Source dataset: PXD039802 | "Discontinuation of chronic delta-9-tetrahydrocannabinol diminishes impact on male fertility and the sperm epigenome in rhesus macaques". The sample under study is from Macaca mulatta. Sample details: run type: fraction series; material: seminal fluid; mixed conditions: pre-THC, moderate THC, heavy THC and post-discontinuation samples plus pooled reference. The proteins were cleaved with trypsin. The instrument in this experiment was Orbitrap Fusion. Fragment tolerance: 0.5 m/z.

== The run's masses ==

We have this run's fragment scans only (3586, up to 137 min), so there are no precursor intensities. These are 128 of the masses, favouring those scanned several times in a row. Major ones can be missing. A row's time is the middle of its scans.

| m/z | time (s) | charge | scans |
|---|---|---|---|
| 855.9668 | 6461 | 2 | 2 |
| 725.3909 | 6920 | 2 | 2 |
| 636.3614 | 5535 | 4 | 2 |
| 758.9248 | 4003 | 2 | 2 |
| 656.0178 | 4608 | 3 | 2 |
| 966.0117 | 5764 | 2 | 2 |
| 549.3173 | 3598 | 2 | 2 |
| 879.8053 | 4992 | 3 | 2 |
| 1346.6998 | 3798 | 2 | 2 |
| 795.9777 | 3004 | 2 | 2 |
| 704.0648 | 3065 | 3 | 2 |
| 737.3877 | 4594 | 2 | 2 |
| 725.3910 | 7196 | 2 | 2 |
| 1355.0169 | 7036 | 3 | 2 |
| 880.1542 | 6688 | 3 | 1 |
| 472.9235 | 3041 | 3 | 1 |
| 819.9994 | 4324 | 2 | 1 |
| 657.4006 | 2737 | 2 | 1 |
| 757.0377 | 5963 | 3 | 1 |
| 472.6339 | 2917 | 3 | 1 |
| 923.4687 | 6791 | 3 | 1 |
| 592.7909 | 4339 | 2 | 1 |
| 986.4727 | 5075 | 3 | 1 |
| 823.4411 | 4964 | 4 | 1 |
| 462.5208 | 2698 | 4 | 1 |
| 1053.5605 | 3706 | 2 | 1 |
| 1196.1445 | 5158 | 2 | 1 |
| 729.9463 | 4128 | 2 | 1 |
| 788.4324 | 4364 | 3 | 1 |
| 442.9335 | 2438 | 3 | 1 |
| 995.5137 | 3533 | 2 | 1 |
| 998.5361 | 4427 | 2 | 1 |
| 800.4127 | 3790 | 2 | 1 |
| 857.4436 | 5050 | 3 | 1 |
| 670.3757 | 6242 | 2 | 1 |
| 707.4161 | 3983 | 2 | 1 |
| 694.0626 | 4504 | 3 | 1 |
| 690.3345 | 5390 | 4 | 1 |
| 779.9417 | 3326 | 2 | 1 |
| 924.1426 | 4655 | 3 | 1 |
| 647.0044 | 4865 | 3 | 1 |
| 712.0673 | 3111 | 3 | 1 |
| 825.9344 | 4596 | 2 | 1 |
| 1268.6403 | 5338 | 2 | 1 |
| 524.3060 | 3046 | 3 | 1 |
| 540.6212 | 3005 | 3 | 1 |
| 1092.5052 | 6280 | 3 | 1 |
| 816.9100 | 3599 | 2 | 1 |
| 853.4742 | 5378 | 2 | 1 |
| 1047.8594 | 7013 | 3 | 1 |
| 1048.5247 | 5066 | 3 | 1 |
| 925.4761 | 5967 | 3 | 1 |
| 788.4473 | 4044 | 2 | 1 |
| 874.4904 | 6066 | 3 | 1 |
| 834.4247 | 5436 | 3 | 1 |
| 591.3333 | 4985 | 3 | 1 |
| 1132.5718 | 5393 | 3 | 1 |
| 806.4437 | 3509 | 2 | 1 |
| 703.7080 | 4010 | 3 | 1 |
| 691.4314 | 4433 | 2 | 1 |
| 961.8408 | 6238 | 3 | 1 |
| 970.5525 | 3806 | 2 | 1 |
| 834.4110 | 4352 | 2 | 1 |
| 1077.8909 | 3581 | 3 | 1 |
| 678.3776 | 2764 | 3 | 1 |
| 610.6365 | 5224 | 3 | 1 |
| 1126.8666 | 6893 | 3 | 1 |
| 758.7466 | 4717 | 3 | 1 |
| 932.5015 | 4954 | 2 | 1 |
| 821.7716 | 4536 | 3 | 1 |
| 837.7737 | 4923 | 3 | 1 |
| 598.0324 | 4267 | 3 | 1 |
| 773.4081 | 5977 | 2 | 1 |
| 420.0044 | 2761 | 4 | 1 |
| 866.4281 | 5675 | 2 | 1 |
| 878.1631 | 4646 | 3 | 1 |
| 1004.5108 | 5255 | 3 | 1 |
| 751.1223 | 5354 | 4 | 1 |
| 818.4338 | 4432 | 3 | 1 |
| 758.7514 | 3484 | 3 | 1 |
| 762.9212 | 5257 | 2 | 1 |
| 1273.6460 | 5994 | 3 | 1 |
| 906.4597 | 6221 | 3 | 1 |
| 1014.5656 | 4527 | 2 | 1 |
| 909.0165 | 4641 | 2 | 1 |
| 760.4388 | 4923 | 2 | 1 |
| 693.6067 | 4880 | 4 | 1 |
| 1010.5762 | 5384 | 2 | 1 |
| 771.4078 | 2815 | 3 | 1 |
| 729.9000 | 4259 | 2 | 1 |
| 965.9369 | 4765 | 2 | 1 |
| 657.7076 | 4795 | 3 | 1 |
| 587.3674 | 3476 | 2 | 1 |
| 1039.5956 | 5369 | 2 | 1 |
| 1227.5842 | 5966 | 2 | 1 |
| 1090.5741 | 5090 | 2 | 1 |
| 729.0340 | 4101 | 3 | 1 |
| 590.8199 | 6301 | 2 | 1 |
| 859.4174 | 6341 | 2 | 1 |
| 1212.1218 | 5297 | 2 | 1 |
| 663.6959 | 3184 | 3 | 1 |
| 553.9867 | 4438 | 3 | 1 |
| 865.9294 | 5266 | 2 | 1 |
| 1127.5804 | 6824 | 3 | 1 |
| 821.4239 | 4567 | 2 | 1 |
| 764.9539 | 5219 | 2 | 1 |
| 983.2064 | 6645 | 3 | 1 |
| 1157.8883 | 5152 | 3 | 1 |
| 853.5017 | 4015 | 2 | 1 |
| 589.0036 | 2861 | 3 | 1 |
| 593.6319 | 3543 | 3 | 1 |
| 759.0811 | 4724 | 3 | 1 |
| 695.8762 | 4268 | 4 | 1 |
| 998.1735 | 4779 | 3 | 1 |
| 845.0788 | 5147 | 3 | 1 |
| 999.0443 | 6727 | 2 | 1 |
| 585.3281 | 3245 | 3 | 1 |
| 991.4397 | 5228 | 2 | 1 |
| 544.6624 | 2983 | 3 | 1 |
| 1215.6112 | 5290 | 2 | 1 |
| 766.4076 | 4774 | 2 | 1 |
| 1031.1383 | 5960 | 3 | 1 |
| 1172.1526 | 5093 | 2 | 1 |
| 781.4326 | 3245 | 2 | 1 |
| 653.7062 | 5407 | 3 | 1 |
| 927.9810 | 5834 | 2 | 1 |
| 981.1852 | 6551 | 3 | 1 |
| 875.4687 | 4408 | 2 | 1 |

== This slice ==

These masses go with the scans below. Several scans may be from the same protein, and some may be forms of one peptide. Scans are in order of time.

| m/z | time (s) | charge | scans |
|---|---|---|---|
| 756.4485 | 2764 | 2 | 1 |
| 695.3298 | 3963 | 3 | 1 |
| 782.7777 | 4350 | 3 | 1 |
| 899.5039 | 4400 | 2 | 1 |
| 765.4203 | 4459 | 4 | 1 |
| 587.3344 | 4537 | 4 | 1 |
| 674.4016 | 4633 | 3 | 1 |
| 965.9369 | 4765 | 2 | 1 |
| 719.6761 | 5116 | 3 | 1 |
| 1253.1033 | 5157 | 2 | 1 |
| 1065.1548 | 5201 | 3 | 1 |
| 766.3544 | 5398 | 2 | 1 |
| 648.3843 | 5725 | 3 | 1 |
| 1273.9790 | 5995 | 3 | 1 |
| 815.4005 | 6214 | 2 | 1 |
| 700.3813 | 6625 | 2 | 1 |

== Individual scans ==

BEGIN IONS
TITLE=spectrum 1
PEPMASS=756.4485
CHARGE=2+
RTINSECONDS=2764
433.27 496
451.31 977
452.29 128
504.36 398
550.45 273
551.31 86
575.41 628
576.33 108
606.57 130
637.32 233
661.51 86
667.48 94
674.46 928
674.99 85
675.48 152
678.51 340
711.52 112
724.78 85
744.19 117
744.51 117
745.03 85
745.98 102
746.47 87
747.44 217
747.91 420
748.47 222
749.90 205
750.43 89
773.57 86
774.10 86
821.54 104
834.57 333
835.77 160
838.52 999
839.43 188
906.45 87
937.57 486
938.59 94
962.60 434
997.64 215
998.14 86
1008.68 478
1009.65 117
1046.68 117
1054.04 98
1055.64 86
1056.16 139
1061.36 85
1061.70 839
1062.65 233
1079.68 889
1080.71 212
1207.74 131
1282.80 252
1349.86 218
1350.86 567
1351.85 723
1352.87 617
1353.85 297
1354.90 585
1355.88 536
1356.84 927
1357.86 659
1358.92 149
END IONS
Match: (tmtpro)-QAAVC(cam)QVK(tmtpro)
Match confidence: 99%
Peak assignments:
838.52	y4
451.31	y1
674.46	b4
1079.68	y7
1061.70	b7
575.41	b3
433.27	b1
937.57	y5
1008.68	y6
962.60	b6
504.36	b2
678.51	y3
834.57	b5
550.45	y2
747.44	precursor-H2O++
1080.71	y7 isotope
839.43	y4 isotope
835.77	b5 isotope
452.29	y1 isotope
1009.65	y6 isotope
576.33	b3 isotope
821.54	y4-NH3
938.59	y5 isotope
551.31	y2 isotope
661.51	y3-NH3

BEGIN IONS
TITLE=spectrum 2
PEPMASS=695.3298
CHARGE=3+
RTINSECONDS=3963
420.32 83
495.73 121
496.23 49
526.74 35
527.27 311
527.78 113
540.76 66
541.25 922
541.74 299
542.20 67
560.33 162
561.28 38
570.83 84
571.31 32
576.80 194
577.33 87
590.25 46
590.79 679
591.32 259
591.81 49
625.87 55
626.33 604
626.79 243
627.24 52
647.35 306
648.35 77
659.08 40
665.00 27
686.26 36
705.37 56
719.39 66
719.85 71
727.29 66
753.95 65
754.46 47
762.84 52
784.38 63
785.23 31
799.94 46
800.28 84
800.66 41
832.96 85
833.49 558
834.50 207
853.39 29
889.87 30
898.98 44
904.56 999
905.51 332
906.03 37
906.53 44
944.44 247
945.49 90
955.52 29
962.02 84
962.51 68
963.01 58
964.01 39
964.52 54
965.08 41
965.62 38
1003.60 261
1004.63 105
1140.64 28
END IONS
Match: (tmtpro)-DFC(cam)GC(cam)HVAWSGSQLR
Match confidence: 99%
Peak assignments:
904.56	y8
541.25	b6++
590.79	b7++
626.33	b8++
833.49	y7
905.51	y8 isotope
647.35	y6
1003.60	y9
944.44	b5
834.50	y7 isotope
560.33	y5
1004.63	y9 isotope
945.49	b5 isotope
832.96	y14++
570.83	y10++
420.32	b1
648.35	y6 isotope
727.29	b3
719.39	b9++
784.38	b4
762.84	b10++
898.98	b13++
561.28	y5 isotope
785.23	b4 isotope
955.52	b14++
1140.64	y10

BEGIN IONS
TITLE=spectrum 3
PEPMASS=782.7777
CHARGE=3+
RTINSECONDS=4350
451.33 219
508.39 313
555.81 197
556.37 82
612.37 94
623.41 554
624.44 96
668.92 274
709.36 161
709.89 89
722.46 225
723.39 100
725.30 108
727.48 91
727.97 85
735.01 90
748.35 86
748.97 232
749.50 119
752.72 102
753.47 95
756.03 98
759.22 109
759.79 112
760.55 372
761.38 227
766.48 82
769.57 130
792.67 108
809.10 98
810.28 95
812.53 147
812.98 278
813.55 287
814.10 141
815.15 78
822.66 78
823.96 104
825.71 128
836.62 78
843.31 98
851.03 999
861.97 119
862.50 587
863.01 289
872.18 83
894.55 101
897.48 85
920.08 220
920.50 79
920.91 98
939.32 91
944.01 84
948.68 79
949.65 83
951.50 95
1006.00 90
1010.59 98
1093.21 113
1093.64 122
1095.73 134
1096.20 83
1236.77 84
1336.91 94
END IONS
Match: (tmtpro)-EK(tmtpro)EDLLC(cam)GAVDGK(tmtpro)
Match confidence: 99%
Peak assignments:
862.50	b10++
623.41	y3
508.39	y2
812.98	b9++
668.92	b6++
748.97	b7++
722.46	y4
920.08	b11++
451.33	y1
555.81	b4++
1093.64	b4-NH3
723.39	y4 isotope
1010.59	y7
624.44	y3 isotope
612.37	b5++
1336.91	b6
1236.77	y9

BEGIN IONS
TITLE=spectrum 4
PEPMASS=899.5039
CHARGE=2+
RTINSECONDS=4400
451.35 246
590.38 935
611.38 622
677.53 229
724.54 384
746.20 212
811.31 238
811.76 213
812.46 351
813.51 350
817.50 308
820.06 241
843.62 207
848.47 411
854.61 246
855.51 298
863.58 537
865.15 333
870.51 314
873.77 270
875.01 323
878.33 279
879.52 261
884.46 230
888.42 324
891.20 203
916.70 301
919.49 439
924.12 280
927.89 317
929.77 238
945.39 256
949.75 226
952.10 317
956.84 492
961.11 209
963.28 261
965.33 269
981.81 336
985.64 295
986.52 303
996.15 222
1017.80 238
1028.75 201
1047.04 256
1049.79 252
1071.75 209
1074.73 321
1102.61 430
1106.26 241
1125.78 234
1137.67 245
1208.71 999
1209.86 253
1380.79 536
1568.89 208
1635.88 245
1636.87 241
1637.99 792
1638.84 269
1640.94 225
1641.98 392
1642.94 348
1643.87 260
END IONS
Match: (tmtpro)-LGDAGVQELC(cam)K(tmtpro)
Match confidence: 99%
Peak assignments:
1208.71	y8
590.38	b3
611.38	y2
1380.79	y10
724.54	y3
1074.73	b8
817.50	b6
1209.86	y8 isotope
451.35	y1
1137.67	y7

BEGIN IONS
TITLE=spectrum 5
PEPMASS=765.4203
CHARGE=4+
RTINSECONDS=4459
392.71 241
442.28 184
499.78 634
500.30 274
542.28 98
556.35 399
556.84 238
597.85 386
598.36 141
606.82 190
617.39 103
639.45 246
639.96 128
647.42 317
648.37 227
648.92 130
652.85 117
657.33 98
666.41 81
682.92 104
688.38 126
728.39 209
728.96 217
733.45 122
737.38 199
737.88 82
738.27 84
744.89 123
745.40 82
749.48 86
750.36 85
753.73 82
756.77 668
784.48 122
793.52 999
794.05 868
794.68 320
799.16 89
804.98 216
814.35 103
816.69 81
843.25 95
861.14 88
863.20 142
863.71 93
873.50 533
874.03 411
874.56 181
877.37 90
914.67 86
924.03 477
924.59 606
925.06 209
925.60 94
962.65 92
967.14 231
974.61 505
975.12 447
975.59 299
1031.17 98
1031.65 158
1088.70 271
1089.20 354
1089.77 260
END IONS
Match: (tmtpro)-VAGDHVDLTTC(cam)PLAAGAQQEK(tmtpro)LR
Match confidence: 99%
Peak assignments:
793.52	y12++
499.78	b7++
873.50	y13++
974.61	y15++
924.03	y14++
556.35	b8++
647.42	b4
1088.70	y17++ or y6-NH3
392.71	b5++
737.38	b11++
606.82	b9++
442.28	b6++
744.89	y11++
784.48	b5
1031.17	y16++
657.33	b10++

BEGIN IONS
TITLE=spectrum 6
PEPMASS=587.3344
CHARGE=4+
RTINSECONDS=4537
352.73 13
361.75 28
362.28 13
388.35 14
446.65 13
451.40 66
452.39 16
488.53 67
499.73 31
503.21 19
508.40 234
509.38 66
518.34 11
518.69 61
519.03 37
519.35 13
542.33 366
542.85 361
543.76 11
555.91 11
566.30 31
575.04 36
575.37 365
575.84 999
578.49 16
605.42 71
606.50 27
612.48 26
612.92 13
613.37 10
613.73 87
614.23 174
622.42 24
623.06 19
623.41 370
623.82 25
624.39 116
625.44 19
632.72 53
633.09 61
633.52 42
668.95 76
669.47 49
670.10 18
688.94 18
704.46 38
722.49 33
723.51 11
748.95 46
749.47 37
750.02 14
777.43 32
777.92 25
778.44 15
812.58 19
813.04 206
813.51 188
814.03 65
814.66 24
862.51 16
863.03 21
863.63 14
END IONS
The same neutral mass as scan 3, at another charge, but 3 min later. Recurring here: scan 3's b6++, b7++, b9++, y1, y2, y3 and y4.
Match: (tmtpro)-EK(tmtpro)EDLLC(cam)GAVDGK(tmtpro)
Match confidence: 99%
Peak assignments:
623.41	y3
508.40	y2
813.04	b9++
668.95	b6++
605.42	y3-H2O
451.40	y1
509.38	y2 isotope
748.95	b7++
704.46	y4-H2O
722.49	y4
777.43	b8++
606.50	y3-H2O isotope
452.39	y1 isotope
723.51	y4 isotope

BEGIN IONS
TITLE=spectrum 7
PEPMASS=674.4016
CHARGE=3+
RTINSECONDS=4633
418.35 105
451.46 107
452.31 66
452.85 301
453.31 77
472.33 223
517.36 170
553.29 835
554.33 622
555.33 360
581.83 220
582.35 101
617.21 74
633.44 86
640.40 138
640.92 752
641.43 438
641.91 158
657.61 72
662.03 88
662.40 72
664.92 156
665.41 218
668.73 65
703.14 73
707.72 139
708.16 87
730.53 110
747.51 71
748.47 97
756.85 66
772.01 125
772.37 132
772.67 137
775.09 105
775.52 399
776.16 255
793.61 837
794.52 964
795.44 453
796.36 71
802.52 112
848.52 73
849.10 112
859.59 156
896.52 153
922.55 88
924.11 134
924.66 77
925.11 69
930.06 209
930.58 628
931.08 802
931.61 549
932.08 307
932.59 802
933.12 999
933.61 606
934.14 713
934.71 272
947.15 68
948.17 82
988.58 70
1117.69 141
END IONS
Match: (tmtpro)-LQALEEEK(tmtpro)PSLR
Match confidence: 90%
Peak assignments:
775.52	b8++
452.85	y5++
472.33	y4
581.83	y7++
517.36	y6++
859.59	b5
1117.69	b7
924.11	b11++
802.52	y11++
730.53	b4
418.35	b1
617.21	b3
703.14	y9++
988.58	b6
668.73	precursor-H2O+++

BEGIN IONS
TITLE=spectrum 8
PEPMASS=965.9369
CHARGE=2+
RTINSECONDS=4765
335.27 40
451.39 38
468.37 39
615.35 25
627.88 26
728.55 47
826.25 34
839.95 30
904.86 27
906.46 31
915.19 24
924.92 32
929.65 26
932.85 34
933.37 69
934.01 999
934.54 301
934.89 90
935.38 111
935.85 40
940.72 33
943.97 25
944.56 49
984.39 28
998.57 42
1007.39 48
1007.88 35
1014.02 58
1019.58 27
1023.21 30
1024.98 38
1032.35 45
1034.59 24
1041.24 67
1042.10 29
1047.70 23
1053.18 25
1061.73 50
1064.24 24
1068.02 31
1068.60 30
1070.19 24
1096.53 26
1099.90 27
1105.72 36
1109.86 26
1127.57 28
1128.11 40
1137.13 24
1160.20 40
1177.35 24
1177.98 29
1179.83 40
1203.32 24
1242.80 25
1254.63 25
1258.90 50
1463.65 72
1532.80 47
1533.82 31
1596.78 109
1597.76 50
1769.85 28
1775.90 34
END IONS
Match: (tmtpro)-YFLTM(ox)EMGSTDC(cam)R
Match confidence: 90%
Peak assignments:
1596.78	b11
1463.65	y12
1597.76	b11 isotope
728.55	b3
335.27	y2
468.37	b1
1105.72	b6
615.35	b2

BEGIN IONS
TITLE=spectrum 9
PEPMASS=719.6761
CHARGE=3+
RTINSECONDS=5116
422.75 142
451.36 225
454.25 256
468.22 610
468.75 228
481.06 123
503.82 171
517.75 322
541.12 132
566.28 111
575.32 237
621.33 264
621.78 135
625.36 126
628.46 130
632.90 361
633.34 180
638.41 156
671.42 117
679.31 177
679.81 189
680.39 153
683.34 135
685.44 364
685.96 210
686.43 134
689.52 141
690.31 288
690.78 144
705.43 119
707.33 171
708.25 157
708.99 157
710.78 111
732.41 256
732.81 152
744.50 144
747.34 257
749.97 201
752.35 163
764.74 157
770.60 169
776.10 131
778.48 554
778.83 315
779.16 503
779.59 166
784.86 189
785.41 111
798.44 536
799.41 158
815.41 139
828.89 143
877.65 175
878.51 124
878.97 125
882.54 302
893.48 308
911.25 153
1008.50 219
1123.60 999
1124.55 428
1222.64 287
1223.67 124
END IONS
Match: (tmtpro)-WFC(cam)HVDDDNYVNLR
Match confidence: 99%
Peak assignments:
1123.60	y9
468.22	b4++
778.48	y6
798.44	b3
1124.55	y9 isotope
632.90	b7++
517.75	b5++
893.48	y7
690.31	b8++
1222.64	y10
747.34	b9++
575.32	b6++
1008.50	y8
799.41	b3 isotope
638.41	b2
828.89	b10++
1223.67	y10 isotope

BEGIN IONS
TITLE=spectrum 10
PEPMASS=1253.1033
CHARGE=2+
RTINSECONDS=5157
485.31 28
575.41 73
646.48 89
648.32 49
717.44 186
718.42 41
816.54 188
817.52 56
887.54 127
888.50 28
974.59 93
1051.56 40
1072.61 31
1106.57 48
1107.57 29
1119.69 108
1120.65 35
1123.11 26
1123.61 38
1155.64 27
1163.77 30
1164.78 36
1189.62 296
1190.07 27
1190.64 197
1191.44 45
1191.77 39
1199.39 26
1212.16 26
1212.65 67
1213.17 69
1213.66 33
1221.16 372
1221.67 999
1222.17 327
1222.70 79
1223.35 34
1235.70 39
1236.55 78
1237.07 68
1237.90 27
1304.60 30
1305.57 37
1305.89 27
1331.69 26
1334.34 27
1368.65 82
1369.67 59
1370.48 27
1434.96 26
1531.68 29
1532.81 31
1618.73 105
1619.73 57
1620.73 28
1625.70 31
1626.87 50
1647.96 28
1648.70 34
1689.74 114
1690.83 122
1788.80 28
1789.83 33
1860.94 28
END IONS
Match: (tmtpro)-AAQAAVASYN(deam)M(ox)GSNSLYYFR
Match confidence: 65%
Lower-ranked matches: (tmtpro)-AAQAAVASYNM(ox)GSN(deam)SLYYFR (30%)
The fragments leave the site open.
Peak assignments, assuming the first:
816.54	b6
717.44	b5
887.54	b7
1690.83	y14 isotope
1689.74	y14
1119.69	b9-H2O
1618.73	y13
974.59	b8
646.48	b4
1368.65	y11
1236.55	y10-NH3
575.41	b3
1369.67	y11 isotope
1619.73	y13 isotope
817.52	b6 isotope
648.32	y4
1106.57	y9
718.42	b5 isotope
1235.70	b10-NH3
1789.83	y15 isotope
1532.81	y12 isotope
1107.57	y9 isotope
1531.68	y12
1788.80	y15
485.31	y3
888.50	b7 isotope

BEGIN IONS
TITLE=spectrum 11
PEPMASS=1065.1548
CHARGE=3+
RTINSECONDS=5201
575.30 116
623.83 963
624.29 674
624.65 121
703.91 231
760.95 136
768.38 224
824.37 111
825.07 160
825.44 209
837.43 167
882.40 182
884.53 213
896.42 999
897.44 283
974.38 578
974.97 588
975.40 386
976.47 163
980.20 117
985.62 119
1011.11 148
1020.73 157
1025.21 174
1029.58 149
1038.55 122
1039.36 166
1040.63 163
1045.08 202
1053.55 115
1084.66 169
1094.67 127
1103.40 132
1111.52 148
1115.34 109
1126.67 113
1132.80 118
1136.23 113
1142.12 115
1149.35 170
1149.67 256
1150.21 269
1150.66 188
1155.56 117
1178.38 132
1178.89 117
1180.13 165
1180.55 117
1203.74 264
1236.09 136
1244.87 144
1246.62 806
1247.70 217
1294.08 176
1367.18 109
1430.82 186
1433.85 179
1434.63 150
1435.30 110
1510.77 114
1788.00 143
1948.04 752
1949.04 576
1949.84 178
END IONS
Match: (tmtpro)-GLVYM(ox)SIC(cam)GENENC(cam)PPGVGAC(cam)FGQTR
Match confidence: 90%
Peak assignments:
896.42	y8
623.83	y12++
1246.62	y12
1948.04	b14
974.38	b14++
1949.04	b14 isotope
897.44	y8 isotope
1149.67	y11 or b18++
703.91	y13++
768.38	y6
1247.70	y12 isotope
884.53	b5
825.44	y15++
1430.82	b10
882.40	y16++
1084.66	b7
1788.00	b13
760.95	y14++
1178.38	b19++
1155.56	y21++
575.30	y11++
1367.18	b22++

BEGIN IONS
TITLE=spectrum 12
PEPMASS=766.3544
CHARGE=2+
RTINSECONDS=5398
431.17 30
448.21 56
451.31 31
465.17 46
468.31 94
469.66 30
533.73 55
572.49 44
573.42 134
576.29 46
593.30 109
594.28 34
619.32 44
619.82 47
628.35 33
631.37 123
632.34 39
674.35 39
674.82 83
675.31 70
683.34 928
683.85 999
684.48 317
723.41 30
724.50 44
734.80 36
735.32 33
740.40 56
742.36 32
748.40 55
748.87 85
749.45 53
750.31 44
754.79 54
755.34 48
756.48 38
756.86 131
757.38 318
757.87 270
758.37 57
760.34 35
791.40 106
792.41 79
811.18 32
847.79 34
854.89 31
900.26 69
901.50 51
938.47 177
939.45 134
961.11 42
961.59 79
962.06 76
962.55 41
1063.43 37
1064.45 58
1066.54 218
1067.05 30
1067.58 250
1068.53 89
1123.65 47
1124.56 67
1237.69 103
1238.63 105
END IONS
Match: (tmtpro)-ILTC(cam)M(ox)QGMEE
Match confidence: 90%
Peak assignments:
757.38	precursor-H2O++
1067.58	b6
593.30	y5
1238.63	b8-NH3
1237.69	b8-H2O
1068.53	b6 isotope
900.26	y7
1124.56	b7
465.17	y4
594.28	y5 isotope

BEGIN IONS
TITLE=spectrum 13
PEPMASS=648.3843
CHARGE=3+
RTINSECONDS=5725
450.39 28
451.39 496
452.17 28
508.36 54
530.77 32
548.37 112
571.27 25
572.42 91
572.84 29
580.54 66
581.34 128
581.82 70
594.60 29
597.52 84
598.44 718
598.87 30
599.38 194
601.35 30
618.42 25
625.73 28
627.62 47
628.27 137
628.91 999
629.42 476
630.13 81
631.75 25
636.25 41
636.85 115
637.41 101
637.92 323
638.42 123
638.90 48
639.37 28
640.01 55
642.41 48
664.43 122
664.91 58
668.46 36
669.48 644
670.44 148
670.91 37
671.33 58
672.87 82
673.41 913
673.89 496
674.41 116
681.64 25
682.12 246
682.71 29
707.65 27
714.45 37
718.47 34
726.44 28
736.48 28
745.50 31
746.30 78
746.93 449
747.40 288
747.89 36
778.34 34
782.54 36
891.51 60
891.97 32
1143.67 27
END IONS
Match: (tmtpro)-EVVLEEGTIAFK(tmtpro)
Match confidence: 90%
Peak assignments:
628.91	b9-H2O++
673.41	b10++
598.44	y2
669.48	y3
451.39	y1
746.93	b11++
637.92	b9++
670.44	y3 isotope
581.34	b8++ or y2-NH3
664.43	b10-H2O++
572.42	b8-H2O++
782.54	y4
745.50	b4

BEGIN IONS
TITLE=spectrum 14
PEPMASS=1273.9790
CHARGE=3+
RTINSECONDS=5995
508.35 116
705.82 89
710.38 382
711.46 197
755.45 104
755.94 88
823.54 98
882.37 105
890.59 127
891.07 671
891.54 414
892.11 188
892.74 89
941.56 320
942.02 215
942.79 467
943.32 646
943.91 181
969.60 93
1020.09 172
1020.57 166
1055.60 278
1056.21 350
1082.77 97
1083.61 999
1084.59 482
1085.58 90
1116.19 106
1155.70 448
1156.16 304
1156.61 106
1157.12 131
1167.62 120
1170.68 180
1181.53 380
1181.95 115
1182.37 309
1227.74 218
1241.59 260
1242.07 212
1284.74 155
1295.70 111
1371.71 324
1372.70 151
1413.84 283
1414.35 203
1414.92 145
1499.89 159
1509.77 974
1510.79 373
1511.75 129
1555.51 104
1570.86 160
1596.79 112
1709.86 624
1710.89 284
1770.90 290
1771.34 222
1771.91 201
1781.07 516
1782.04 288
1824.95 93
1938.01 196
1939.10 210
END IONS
Match: (tmtpro)-TC(cam)SLSGEQQDVSIDLTPLAQSGGSPYISDGK(tmtpro) with an M+1 precursor
Match confidence: 90%
Peak assignments:
1083.61	y7
1509.77	b11
891.07	y15++
1709.86	b13
1781.07	y15
1084.59	y7 isotope
1155.70	y20++
710.38	y4
1510.79	b11 isotope
1371.71	y11
941.56	y16++
1782.04	y15 isotope
1710.89	b13 isotope
1055.60	y18++
1227.74	y9
1939.10	b15 isotope
711.46	y4 isotope
1938.01	b15
1170.68	y8
1020.09	b16++
1570.86	y13
1499.89	y12
1284.74	y10
1372.70	y11 isotope
1167.62	b8
508.35	y2
1596.79	b12
1295.70	b9
1116.19	b18-H2O++
1555.51	b27++
755.45	b11++
823.54	y5
969.60	b15++ or y6-NH3
1824.95	b14
705.82	b10++

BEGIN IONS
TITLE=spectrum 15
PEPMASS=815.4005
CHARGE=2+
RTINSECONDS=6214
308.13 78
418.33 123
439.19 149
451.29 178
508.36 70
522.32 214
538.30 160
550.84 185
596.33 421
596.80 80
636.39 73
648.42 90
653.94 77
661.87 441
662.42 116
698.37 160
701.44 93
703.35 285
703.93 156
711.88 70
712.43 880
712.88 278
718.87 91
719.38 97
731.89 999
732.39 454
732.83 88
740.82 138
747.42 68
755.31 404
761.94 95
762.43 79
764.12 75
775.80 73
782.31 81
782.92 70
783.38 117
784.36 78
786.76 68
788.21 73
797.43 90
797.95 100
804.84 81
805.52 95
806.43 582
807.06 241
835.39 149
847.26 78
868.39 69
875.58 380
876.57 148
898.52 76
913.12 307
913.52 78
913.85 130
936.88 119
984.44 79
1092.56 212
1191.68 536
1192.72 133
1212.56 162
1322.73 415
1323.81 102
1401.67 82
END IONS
Match: (tmtpro)-ITENIGC(cam)VMTGM
Match confidence: 99%
Peak assignments:
806.43	precursor-H2O++
1191.68	b8
1322.73	b9
755.31	y7
875.58	b5
1092.56	b7
1212.56	y11
538.30	y5
698.37	y6
439.19	y4
876.57	b5 isotope
1192.72	b8 isotope
418.33	b1
1323.81	b9 isotope
648.42	b3
762.43	b4
308.13	y3
868.39	y8

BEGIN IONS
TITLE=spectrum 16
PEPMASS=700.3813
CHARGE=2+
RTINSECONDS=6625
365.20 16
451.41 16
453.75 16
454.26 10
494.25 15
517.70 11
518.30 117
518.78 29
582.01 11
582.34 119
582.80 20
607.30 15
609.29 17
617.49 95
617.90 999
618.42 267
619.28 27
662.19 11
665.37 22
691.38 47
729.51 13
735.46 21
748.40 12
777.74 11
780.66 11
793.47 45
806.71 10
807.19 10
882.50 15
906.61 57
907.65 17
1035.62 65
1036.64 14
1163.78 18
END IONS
Match: (tmtpro)-NVFQLEQAF
Match confidence: 99%
Peak assignments:
518.30	b2
1035.62	b6
906.61	b5
691.38	precursor-H2O++
793.47	b4
665.37	b3
735.46	y6
907.65	b5 isotope
365.20	y3
1036.64	b6 isotope

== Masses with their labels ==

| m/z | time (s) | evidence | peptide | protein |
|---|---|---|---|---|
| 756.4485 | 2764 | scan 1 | (tmtpro)-QAAVC(cam)QVK(tmtpro) | IGF2R |
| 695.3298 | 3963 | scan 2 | (tmtpro)-DFC(cam)GC(cam)HVAWSGSQLR | NAGLU |
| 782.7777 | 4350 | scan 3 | (tmtpro)-EK(tmtpro)EDLLC(cam)GAVDGK(tmtpro) | IGF2R |
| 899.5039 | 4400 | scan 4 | (tmtpro)-LGDAGVQELC(cam)K(tmtpro) | Uncharacterized protein (A0A5F8AF79) |
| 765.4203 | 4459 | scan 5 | (tmtpro)-VAGDHVDLTTC(cam)PLAAGAQQEK(tmtpro)LR | CST6 |
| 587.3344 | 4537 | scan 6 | (tmtpro)-EK(tmtpro)EDLLC(cam)GAVDGK(tmtpro) | IGF2R |
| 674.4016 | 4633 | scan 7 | (tmtpro)-LQALEEEK(tmtpro)PSLR | Uncharacterized protein (A0A5F8AF79) |
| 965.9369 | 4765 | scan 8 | (tmtpro)-YFLTM(ox)EMGSTDC(cam)R | CST6 |
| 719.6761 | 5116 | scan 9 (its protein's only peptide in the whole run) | (tmtpro)-WFC(cam)HVDDDNYVNLR | LFNG (rests on one peptide) |
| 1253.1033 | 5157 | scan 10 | (tmtpro)-AAQAAVASYN(deam)M(ox)GSNSLYYFR (site uncertain) | CST6 |
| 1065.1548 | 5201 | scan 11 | (tmtpro)-GLVYM(ox)SIC(cam)GENENC(cam)PPGVGAC(cam)FGQTR | IGF2R |
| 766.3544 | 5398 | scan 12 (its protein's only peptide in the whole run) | (tmtpro)-ILTC(cam)M(ox)QGMEE | UBR1 (rests on one peptide) |
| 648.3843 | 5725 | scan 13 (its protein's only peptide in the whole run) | (tmtpro)-EVVLEEGTIAFK(tmtpro) | CD36 (rests on one peptide) |
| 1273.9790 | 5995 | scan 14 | (tmtpro)-TC(cam)SLSGEQQDVSIDLTPLAQSGGSPYISDGK(tmtpro) with an M+1 precursor | IGF2R |
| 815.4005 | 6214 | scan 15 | (tmtpro)-ITENIGC(cam)VMTGM | PSMA6 |
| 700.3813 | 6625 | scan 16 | (tmtpro)-NVFQLEQAF | NAGLU |

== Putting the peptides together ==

- Scans 1, 3, 6, 11 and 14: 4 peptides of Cation-independent mannose-6-phosphate receptor (IGF2R, F6RDI1). These scans cover residues 327-357, 378-385, 469-481 and 1546-1571 of its 2491 residues.
- Scans 2 and 16: 2 peptides of Alpha-N-acetylglucosaminidase (NAGLU, A0A5F8AMJ9). These scans cover residues 95-109 and 700-708 of its 743 residues.
- Scans 4 and 7: 2 peptides of Uncharacterized protein (LOC114672186, A0A5F8AF79). These scans cover residues 363-373 and 457-468 of its 471 residues.
- Scans 5, 8 and 10: 3 peptides of Cystatin E/M (CST6, A0A5F8AIP9). These scans cover residues 59-78, 95-107 and 111-133 of its 157 residues.